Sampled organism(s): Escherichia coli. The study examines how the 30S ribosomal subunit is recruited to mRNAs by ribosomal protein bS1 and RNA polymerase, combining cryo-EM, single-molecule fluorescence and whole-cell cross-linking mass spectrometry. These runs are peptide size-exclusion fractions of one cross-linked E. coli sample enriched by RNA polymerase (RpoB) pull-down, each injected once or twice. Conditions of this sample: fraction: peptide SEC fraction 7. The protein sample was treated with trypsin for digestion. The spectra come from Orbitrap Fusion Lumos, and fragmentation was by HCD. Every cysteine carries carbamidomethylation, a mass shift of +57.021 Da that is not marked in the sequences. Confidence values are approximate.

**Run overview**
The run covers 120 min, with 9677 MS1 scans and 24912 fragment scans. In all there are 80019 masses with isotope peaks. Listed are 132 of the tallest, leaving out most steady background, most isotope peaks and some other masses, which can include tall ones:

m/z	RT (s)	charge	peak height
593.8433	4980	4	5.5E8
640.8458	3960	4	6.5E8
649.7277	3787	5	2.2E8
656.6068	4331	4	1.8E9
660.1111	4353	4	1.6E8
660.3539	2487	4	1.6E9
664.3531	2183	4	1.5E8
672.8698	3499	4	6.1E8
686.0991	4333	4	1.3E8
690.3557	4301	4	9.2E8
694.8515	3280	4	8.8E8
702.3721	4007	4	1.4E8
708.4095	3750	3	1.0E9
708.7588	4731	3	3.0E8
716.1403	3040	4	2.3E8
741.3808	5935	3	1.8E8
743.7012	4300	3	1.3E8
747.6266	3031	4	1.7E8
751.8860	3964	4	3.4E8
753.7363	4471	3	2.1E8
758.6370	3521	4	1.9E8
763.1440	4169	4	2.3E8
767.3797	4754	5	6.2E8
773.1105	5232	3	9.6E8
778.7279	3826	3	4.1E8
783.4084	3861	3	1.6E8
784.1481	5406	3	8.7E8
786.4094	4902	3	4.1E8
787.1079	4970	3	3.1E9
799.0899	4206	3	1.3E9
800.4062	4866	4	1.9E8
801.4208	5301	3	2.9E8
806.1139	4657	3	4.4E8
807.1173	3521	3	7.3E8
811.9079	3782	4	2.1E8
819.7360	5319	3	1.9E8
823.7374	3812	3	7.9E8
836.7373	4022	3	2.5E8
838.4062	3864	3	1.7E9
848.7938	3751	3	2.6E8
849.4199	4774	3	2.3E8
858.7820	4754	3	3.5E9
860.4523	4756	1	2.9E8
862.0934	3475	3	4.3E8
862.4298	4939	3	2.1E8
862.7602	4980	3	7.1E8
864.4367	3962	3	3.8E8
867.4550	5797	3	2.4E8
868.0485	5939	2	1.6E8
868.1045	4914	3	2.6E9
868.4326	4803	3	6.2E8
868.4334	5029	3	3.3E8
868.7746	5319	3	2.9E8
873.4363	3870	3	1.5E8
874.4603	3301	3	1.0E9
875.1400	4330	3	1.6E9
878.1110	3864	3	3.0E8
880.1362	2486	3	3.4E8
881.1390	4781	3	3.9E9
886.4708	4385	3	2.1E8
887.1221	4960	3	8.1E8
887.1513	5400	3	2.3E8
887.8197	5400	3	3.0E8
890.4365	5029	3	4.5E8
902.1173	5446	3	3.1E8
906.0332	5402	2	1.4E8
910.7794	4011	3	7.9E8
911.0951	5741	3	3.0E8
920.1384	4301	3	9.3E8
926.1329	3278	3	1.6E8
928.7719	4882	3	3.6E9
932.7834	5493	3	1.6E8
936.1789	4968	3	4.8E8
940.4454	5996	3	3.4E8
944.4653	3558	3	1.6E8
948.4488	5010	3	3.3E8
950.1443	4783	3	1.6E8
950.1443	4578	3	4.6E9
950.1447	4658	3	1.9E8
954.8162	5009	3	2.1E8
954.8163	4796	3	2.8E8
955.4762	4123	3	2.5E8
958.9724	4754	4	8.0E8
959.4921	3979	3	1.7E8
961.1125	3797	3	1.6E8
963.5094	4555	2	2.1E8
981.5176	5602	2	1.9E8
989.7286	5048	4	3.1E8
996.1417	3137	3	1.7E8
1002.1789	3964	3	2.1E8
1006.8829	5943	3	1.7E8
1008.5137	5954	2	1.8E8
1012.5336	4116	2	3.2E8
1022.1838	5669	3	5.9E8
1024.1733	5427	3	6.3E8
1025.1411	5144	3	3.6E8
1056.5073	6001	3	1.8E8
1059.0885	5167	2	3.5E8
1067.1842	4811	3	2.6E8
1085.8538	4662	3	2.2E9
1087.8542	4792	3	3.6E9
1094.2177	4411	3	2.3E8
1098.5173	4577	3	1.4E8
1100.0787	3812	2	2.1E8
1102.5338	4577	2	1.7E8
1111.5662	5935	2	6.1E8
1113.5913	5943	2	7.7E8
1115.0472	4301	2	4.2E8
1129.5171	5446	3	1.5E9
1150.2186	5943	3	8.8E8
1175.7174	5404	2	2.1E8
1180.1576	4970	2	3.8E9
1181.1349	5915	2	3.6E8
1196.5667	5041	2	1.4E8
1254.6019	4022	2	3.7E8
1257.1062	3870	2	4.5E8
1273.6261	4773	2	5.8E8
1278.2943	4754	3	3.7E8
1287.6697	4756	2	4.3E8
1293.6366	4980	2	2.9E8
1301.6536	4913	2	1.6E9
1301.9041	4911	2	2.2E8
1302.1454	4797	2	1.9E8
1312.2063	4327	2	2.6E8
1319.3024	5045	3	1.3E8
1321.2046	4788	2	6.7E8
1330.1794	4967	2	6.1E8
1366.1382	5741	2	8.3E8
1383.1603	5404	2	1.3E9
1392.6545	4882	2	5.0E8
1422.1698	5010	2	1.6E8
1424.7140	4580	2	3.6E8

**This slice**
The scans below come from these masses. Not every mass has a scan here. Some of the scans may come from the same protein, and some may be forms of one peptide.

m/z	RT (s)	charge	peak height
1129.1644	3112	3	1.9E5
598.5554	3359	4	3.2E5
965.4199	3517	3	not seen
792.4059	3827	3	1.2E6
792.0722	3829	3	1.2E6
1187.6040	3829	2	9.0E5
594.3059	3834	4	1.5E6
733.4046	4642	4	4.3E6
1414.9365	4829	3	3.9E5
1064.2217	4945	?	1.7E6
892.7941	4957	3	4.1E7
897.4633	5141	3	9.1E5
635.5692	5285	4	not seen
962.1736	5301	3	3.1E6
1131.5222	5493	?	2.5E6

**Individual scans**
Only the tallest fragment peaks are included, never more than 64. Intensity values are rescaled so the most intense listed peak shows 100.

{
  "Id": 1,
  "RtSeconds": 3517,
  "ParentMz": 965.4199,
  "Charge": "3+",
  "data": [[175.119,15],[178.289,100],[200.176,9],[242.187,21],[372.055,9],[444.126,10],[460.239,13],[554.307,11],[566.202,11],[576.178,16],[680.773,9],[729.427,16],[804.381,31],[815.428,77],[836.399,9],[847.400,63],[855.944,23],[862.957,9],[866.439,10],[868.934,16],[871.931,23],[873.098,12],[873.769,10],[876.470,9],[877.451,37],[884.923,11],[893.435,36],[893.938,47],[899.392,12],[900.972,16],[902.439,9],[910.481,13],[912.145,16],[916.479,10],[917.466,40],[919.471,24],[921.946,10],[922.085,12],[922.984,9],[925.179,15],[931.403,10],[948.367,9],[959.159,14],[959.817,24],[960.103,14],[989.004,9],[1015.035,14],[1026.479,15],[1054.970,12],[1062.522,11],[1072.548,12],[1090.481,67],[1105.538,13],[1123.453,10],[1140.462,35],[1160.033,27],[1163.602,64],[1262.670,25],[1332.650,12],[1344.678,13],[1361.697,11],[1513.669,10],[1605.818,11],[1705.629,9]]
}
Shortlist: no confident match

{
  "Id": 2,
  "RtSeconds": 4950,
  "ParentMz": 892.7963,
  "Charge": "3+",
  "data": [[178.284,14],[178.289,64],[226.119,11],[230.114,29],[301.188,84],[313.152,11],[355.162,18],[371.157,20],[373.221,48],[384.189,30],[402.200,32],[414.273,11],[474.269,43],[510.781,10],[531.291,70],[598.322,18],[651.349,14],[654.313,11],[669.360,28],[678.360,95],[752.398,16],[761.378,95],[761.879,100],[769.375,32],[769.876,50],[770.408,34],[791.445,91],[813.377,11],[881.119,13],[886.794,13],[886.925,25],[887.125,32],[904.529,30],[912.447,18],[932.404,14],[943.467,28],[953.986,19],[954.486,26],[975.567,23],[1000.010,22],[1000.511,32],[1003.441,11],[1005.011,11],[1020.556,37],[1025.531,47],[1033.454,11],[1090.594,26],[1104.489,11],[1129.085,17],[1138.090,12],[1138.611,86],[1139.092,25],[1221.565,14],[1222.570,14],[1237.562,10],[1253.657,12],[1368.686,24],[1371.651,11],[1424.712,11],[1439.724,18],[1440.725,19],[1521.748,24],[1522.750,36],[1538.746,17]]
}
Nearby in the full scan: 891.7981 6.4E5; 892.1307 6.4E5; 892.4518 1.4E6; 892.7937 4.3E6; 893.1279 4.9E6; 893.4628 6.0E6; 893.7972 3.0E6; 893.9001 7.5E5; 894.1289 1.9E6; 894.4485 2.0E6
Shortlist:
1. TQTAPVATPQELADYDAIIFGTPTR (prob. 0.99)
Source protein: NAD(P)H dehydrogenase (quinone) (wrbA, P0A8G6)
Matched peaks: {"373.221": "y_3", "474.269": "y_4", "531.291": "y_5", "678.360": "y_6", "791.445": "y_7", "904.529": "y_8", "975.567": "y_9", "1090.594": "y_10", "1253.657": "y_11", "1368.686": "y_12", "1439.724": "y_13", "953.986": "y_17++", "1138.090": "y_21++", "230.114": "b_2", "402.200": "b_4", "598.322": "b_6", "669.360": "b_7", "770.408": "b_8", "1129.085": "y_21-H2O++", "313.152": "b_3-H2O", "384.189": "b_4-H2O", "651.349": "b_7-H2O", "752.398": "b_8-H2O", "886.794": "precursor-H2O+++", "887.125": "precursor-NH3+++", "226.119": "internal PQ", "355.162": "internal PQE", "654.313": "internal PQELAD", "954.486": "y_17++ isotope", "1440.725": "y_13 isotope"}

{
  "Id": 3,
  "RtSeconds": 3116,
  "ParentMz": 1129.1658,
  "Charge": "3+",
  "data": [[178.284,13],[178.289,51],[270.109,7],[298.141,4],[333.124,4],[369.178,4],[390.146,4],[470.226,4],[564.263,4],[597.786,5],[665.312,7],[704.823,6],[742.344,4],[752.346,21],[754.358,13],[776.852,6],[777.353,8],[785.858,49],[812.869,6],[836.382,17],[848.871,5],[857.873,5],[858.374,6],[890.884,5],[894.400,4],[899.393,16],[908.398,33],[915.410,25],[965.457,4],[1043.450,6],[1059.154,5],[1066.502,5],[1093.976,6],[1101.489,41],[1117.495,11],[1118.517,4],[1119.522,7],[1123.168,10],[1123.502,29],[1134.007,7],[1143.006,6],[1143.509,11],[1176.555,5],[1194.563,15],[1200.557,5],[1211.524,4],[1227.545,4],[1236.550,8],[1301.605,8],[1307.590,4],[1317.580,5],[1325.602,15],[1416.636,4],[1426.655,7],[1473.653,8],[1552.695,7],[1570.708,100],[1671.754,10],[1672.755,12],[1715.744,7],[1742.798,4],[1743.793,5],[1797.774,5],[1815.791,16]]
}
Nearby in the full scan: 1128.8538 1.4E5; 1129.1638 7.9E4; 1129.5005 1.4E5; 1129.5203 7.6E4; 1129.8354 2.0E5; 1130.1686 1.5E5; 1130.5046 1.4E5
Shortlist:
1. ELTLHCPNTGAMTGCATPGDTVWYSTSDNTK (prob. 0.99)
Source protein: Sugar fermentation stimulation protein A (sfsA, P0A824)
Matched peaks: {"564.263": "y_5", "665.312": "y_6", "752.346": "y_7", "915.410": "y_8", "1101.489": "y_9", "1200.557": "y_10", "1301.605": "y_11", "1416.636": "y_12", "1473.653": "y_13", "1570.708": "y_14", "785.858": "y_14++", "1671.754": "y_15", "836.382": "y_15++", "1742.798": "y_16", "754.358": "b_6", "965.457": "b_8", "1066.502": "b_9", "1194.563": "b_11", "597.786": "b_11++", "1325.602": "b_12", "1426.655": "b_13", "742.344": "b_14++", "857.873": "b_16++", "1815.791": "b_17", "908.398": "b_17++", "1143.006": "b_22++", "1317.580": "b_24++", "1552.695": "y_14-H2O", "776.852": "y_14-H2O++", "1176.555": "b_11-H2O", "1307.590": "b_12-H2O", "704.823": "b_13-H2O++", "848.871": "b_16-H2O++", "1797.774": "b_17-H2O", "899.393": "b_17-H2O++", "1134.007": "b_22-H2O++", "1227.545": "b_23-NH3++", "1123.168": "precursor-H2O+++", "270.109": "internal PGD", "333.124": "internal CAT", "390.146": "internal TGCA", "470.226": "internal PGDTV", "777.353": "y_14-H2O++ isotope", "858.374": "b_16++ isotope", "1123.502": "precursor-H2O+++ isotope", "1143.509": "b_22++ isotope", "1672.755": "y_15 isotope", "1743.793": "y_16 isotope"}

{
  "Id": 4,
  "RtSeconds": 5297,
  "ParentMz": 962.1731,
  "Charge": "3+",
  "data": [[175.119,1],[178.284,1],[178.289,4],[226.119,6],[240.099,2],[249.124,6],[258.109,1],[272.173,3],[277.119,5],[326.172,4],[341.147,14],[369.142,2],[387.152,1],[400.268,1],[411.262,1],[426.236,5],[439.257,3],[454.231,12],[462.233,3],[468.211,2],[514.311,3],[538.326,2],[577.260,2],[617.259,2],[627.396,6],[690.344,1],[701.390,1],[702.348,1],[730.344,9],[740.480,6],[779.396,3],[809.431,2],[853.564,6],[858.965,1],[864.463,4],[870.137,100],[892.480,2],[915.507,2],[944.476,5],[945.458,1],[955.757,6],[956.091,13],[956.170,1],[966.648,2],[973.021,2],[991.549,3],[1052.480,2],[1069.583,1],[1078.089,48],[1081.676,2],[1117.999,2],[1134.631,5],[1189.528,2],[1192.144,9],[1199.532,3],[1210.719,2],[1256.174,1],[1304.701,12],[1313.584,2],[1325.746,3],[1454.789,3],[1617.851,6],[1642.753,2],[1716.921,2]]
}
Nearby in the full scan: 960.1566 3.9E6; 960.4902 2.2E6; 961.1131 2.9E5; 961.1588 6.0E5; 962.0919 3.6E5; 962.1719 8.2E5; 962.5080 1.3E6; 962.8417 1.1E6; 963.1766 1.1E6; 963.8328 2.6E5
Shortlist:
1. FEPQDIPLDIVYEDEDIIIINKPR (prob. 0.99)
Source protein: Ribosomal large subunit pseudouridine synthase D (rluD, P33643)
Matched peaks: {"175.119": "y_1", "272.173": "y_2", "400.268": "y_3", "514.311": "y_4", "627.396": "y_5", "740.480": "y_6", "853.564": "y_7", "966.648": "y_8", "1081.676": "y_9", "1210.719": "y_10", "1325.746": "y_11", "1454.789": "y_12", "1617.851": "y_13", "809.431": "y_13++", "1716.921": "y_14", "858.965": "y_14++", "915.507": "y_15++", "973.021": "y_16++", "1078.089": "y_18++", "1134.631": "y_19++", "1192.144": "y_20++", "1256.174": "y_21++", "1304.701": "y_22++", "870.137": "y_22+++", "277.119": "b_2", "617.259": "b_5", "730.344": "b_6", "1069.583": "y_18-NH3++", "249.124": "a_2", "702.348": "a_6", "956.170": "precursor-H2O+++", "226.119": "internal PQ", "326.172": "internal DIP", "341.147": "internal PQD", "439.257": "internal DIPL", "454.231": "internal PQDI", "538.326": "internal PLDIV", "701.390": "internal PLDIVY"}

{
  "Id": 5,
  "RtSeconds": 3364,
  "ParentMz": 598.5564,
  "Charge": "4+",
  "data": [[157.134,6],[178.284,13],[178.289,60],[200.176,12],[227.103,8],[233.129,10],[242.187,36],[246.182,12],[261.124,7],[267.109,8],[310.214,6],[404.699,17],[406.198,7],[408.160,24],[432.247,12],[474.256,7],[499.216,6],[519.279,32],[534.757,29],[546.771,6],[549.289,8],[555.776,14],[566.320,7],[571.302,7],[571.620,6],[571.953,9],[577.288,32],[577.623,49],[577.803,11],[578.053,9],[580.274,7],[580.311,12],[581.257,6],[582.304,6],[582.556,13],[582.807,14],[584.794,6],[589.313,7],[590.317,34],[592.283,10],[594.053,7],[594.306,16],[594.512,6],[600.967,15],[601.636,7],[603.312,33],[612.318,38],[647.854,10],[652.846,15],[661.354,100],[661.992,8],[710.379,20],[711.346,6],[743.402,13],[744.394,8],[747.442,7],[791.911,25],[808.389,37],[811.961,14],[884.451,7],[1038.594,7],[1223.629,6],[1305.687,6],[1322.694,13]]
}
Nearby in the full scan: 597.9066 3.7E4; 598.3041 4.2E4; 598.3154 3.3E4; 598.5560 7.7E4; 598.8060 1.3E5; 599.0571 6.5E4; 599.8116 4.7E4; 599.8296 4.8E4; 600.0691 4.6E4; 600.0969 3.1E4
Shortlist:
1. EHTLFMHLTLVPYM(+15.99)AASGEVK at M+1 (prob. 0.99)
Source protein: CTP synthase (pyrG, P0A7E7)
Matched peaks: {"246.182": "y_2", "432.247": "y_4", "519.279": "y_5", "590.317": "y_6", "661.354": "y_7", "808.389": "y_8", "404.699": "y_8++", "534.757": "y_10++", "267.109": "b_2", "555.776": "b_9++", "1223.629": "b_10", "612.318": "b_10++", "1322.694": "b_11", "710.379": "b_12++", "791.911": "b_13++", "577.288": "b_14+++", "600.967": "b_15+++", "744.394": "y_8-CH4SO", "546.771": "b_9-H2O++", "603.312": "b_10-H2O++", "652.846": "b_11-H2O++", "582.304": "precursor-CH4SO++++", "594.053": "precursor-NH3++++", "233.129": "internal PY-CO", "261.124": "internal PY", "310.214": "internal LVP", "408.160": "internal PYM(+15.99)", "577.623": "b_14+++ isotope", "582.556": "precursor-CH4SO++++ isotope", "582.807": "precursor-CH4SO++++ 2nd isotope", "594.306": "precursor-NH3++++ isotope"}

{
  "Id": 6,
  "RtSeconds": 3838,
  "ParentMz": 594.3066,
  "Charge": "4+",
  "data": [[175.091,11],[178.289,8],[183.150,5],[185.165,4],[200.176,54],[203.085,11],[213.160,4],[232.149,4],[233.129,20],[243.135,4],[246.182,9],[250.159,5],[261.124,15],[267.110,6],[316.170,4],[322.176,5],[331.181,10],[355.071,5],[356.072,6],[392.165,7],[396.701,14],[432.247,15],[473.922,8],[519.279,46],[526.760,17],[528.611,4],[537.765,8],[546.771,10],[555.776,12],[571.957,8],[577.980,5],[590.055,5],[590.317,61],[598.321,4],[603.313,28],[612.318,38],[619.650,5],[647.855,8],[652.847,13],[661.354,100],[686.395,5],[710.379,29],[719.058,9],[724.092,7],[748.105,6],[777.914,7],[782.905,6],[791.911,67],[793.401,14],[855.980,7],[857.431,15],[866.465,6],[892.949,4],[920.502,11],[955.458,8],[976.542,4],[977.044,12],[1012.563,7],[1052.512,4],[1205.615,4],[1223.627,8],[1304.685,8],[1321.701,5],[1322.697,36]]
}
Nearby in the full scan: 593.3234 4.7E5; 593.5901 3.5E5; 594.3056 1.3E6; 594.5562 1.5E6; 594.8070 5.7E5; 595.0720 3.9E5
Shortlist:
1. EHTLFMHLTLVPYMAASGEVK (prob. 0.99)
Source protein: CTP synthase (pyrG, P0A7E7)
Matched peaks: {"246.182": "y_2", "432.247": "y_4", "519.279": "y_5", "590.317": "y_6", "661.354": "y_7", "331.181": "y_7++", "396.701": "y_8++", "955.458": "y_9", "1052.512": "y_10", "526.760": "y_10++", "267.110": "b_2", "555.776": "b_9++", "1223.627": "b_10", "612.318": "b_10++", "1322.697": "b_11", "710.379": "b_12++", "473.922": "b_12+++", "791.911": "b_13++", "857.431": "b_14++", "571.957": "b_14+++", "892.949": "b_15++", "322.176": "y_7-H2O++", "546.771": "b_9-H2O++", "1205.615": "b_10-H2O", "603.313": "b_10-H2O++", "1304.685": "b_11-H2O", "652.847": "b_11-H2O++", "782.905": "b_13-H2O++", "590.055": "precursor-NH3++++", "175.091": "internal MA-CO", "185.165": "internal LV-CO", "203.085": "internal MA", "213.160": "internal LV", "233.129": "internal PY-CO", "261.124": "internal PY", "392.165": "internal PYM"}

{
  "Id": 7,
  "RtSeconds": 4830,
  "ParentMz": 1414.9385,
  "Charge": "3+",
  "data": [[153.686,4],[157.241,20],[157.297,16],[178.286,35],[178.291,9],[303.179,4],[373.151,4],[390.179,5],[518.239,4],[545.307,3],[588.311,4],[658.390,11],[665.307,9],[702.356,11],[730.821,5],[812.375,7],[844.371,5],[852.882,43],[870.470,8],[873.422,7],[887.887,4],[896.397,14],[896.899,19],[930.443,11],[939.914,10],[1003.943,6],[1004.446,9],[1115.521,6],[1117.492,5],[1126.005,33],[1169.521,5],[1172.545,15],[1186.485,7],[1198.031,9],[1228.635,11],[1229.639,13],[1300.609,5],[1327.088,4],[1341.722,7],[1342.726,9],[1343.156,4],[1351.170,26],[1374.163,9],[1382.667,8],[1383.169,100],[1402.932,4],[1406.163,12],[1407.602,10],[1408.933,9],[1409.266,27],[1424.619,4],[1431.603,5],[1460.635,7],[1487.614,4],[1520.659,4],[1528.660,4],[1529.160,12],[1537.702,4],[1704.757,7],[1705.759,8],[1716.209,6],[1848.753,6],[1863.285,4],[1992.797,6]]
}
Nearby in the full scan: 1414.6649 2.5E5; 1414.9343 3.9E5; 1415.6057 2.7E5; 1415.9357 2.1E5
Shortlist:
1. NFQQFFGDDSPFCQEGSPFQSSPFCQGGQGGNGGGQQQK at M+1 (prob. 0.80)
2. NFQQFFGDDSPFCQ(+0.98)EGSPFQSSPFCQGGQGGNGGGQQQK (prob. 0.10)
A deamidated peptide is hard to tell from a heavier isotope of the unmodified one.
Source protein: Periplasmic serine endoprotease DegP (degP, P0C0V1)
Matched peaks for the leading candidate: {"588.311": "y_5", "702.356": "y_7", "873.422": "y_9", "930.443": "y_10", "1115.521": "y_12", "1172.545": "y_13", "1300.609": "y_14", "1460.635": "y_15", "730.821": "y_15++", "1704.757": "y_17", "852.882": "y_17++", "896.397": "y_18++", "939.914": "y_19++", "1003.943": "y_20++", "1126.005": "y_22++", "1169.521": "y_23++", "1198.031": "y_24++", "1528.660": "y_29++", "390.179": "b_3", "518.239": "b_4", "665.307": "b_5", "812.375": "b_6", "1186.485": "b_10", "844.371": "y_17-NH3++", "887.887": "y_18-NH3++", "1117.492": "y_22-NH3++", "373.151": "b_3-NH3", "1408.933": "precursor-NH3+++", "896.899": "y_18++ isotope", "1004.446": "y_20++ isotope", "1409.266": "precursor-NH3+++ isotope", "1529.160": "y_29++ isotope", "1705.759": "y_17 isotope"}

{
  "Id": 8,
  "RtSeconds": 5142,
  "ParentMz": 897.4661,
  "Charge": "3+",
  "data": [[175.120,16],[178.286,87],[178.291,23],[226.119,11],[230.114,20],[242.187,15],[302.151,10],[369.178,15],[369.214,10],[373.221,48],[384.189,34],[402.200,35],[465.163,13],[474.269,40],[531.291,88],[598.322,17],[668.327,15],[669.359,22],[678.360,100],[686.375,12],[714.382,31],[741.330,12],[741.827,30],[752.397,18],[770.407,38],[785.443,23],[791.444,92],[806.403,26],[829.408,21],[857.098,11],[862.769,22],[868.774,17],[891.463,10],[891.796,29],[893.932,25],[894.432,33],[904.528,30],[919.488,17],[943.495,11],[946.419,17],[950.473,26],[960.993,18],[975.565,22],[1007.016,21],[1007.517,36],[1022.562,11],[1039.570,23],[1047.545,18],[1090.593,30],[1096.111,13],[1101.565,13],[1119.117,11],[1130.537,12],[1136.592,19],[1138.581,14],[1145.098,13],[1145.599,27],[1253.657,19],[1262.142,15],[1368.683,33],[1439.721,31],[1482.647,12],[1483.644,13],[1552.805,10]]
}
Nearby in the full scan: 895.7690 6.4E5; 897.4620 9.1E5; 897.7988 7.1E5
Against scan 2, the neutral mass is about 14.01 Da heavier. The peaks in common include that scan's y_6, y_7, y_8, y_9, y_10, y_11, y_12 and y_13. Moved by the same mass, divided by the ion's charge: that scan's y_17++ to 960.993, y_21++ to 1145.098.
Shortlist:
1. TQTAPVATPQE(+14.02)LADYDAIIFGTPTR (prob. 0.85)
Source protein: NAD(P)H dehydrogenase (quinone) (wrbA, P0A8G6)
Matched peaks: {"175.120": "y_1", "373.221": "y_3", "474.269": "y_4", "531.291": "y_5", "678.360": "y_6", "791.444": "y_7", "904.528": "y_8", "975.565": "y_9", "1090.593": "y_10", "1253.657": "y_11", "1368.683": "y_12", "1439.721": "y_13", "1552.805": "y_14", "960.993": "y_17++", "1145.098": "y_21++", "230.114": "b_2", "402.200": "b_4", "598.322": "b_6", "669.359": "b_7", "770.407": "b_8", "1138.581": "b_11", "1136.592": "y_21-NH3++", "384.189": "b_4-H2O", "752.397": "b_8-H2O", "891.463": "precursor-H2O+++", "891.796": "precursor-NH3+++", "226.119": "internal PQ", "369.178": "internal PQE(+14.02)", "369.214": "internal TAPV", "465.163": "internal ADYD", "668.327": "internal PQE(+14.02)LAD", "1145.599": "y_21++ isotope"}

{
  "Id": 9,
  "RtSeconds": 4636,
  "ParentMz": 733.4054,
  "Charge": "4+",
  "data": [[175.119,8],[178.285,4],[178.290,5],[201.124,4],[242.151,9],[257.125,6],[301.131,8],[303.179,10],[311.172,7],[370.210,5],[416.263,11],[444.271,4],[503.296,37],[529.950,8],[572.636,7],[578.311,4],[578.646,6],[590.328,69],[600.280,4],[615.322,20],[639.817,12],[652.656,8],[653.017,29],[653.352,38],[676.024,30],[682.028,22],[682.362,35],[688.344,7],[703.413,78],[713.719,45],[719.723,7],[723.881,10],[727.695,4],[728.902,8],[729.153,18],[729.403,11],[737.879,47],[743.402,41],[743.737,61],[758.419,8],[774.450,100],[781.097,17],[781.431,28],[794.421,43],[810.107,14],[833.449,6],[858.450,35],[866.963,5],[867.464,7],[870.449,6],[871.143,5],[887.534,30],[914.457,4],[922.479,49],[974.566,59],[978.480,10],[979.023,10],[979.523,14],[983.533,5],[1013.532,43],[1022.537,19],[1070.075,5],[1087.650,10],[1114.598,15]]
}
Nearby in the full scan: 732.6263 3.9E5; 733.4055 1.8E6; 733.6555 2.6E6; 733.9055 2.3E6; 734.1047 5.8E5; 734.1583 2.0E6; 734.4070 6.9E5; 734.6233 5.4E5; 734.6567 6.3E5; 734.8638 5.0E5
Shortlist:
1. YHEAVLQSVHNPVLQQLSIAISSLQR (prob. 0.99)
Source protein: Galactonate operon transcriptional repressor (dgoR, P31460)
Matched peaks: {"175.119": "y_1", "303.179": "y_2", "416.263": "y_3", "503.296": "y_4", "590.328": "y_5", "703.413": "y_6", "774.450": "y_7", "887.534": "y_8", "444.271": "y_8++", "974.566": "y_9", "1087.650": "y_10", "301.131": "b_2", "600.280": "b_5", "639.817": "b_11++", "688.344": "b_12++", "737.879": "b_13++", "794.421": "b_14++", "529.950": "b_14+++", "858.450": "b_15++", "572.636": "b_15+++", "922.479": "b_16++", "615.322": "b_16+++", "979.023": "b_17++", "653.017": "b_17+++", "1022.537": "b_18++", "682.028": "b_18+++", "719.723": "b_19+++", "1114.598": "b_20++", "743.402": "b_20+++", "781.097": "b_21+++", "810.107": "b_22+++", "1013.532": "b_18-H2O++", "1070.075": "b_19-H2O++", "728.902": "precursor-H2O++++", "729.153": "precursor-NH3++++", "201.124": "internal LS", "242.151": "internal LQ", "257.125": "internal QQ", "311.172": "internal NPV", "370.210": "internal LQQ", "653.352": "b_17+++ isotope", "682.362": "b_18+++ isotope", "729.403": "precursor-NH3++++ isotope", "743.737": "b_20+++ isotope", "781.431": "b_21+++ isotope", "979.523": "b_17++ isotope"}

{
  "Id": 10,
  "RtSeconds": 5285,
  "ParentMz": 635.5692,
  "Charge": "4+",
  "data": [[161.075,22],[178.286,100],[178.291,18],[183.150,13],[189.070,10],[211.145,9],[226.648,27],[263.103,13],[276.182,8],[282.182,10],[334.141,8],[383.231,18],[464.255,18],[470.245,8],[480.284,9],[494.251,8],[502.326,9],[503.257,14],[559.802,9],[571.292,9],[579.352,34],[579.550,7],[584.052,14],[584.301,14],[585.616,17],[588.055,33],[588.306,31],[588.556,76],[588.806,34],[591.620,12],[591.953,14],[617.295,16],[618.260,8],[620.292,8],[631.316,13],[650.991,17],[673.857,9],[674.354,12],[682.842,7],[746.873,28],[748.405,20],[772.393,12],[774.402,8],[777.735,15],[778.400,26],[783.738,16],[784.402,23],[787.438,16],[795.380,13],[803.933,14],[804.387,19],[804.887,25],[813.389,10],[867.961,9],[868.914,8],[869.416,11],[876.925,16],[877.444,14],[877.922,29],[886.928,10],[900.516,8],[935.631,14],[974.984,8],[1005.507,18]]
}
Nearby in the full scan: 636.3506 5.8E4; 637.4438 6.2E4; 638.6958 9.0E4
Shortlist: unassigned

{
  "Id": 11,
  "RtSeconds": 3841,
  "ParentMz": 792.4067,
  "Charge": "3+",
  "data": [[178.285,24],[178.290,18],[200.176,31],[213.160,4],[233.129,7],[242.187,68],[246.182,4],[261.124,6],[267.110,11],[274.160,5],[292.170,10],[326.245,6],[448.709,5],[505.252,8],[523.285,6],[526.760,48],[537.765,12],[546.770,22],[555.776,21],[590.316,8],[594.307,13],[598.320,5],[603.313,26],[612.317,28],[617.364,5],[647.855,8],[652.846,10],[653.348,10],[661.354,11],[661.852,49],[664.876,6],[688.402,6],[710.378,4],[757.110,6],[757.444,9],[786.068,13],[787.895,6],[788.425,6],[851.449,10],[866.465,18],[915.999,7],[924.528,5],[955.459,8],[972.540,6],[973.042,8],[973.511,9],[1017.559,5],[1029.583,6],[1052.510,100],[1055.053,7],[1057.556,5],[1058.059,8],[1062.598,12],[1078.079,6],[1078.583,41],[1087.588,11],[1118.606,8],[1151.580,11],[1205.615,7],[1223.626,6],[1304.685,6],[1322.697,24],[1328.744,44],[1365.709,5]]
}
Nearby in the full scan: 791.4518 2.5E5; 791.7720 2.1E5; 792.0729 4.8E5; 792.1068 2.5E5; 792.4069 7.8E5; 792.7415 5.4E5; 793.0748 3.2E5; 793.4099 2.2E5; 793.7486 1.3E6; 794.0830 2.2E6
Shortlist:
1. EHTLFMHLTLVPYMAASGEVK at M+1 (prob. 0.99)
Source protein: CTP synthase (pyrG, P0A7E7)
Matched peaks: {"246.182": "y_2", "590.316": "y_6", "661.354": "y_7", "955.459": "y_9", "1052.510": "y_10", "526.760": "y_10++", "1151.580": "y_11", "1365.709": "y_13", "267.110": "b_2", "448.709": "b_7++", "505.252": "b_8++", "555.776": "b_9++", "1223.626": "b_10", "612.317": "b_10++", "1322.697": "b_11", "661.852": "b_11++", "710.378": "b_12++", "546.770": "b_9-H2O++", "1205.615": "b_10-H2O", "603.313": "b_10-H2O++", "1304.685": "b_11-H2O", "652.846": "b_11-H2O++", "786.068": "precursor-H2O+++", "213.160": "internal LV", "233.129": "internal PY-CO", "261.124": "internal PY", "653.348": "b_11-H2O++ isotope"}

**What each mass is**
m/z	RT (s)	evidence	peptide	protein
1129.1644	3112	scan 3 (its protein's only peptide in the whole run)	ELTLHCPNTGAMTGCATPGDTVWYSTSDNTK	sfsA (rests on one peptide)
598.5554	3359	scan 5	EHTLFMHLTLVPYM(+15.99)AASGEVK at M+1	pyrG
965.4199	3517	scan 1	unassigned	-
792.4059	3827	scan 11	EHTLFMHLTLVPYMAASGEVK at M+1	pyrG
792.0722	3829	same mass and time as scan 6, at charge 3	EHTLFMHLTLVPYMAASGEVK	pyrG
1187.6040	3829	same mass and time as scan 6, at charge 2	EHTLFMHLTLVPYMAASGEVK	pyrG
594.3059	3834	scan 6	EHTLFMHLTLVPYMAASGEVK	pyrG
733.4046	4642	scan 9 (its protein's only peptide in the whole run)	YHEAVLQSVHNPVLQQLSIAISSLQR	dgoR (rests on one peptide)
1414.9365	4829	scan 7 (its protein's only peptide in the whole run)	NFQQFFGDDSPFCQEGSPFQSSPFCQGGQGGNGGGQQQK at M+1 (uncertain)	degP (rests on one peptide)
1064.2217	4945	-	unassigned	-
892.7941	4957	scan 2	TQTAPVATPQELADYDAIIFGTPTR	wrbA
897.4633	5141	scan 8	TQTAPVATPQE(+14.02)LADYDAIIFGTPTR	wrbA
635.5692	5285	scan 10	unassigned	-
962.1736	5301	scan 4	FEPQDIPLDIVYEDEDIIIINKPR	rluD
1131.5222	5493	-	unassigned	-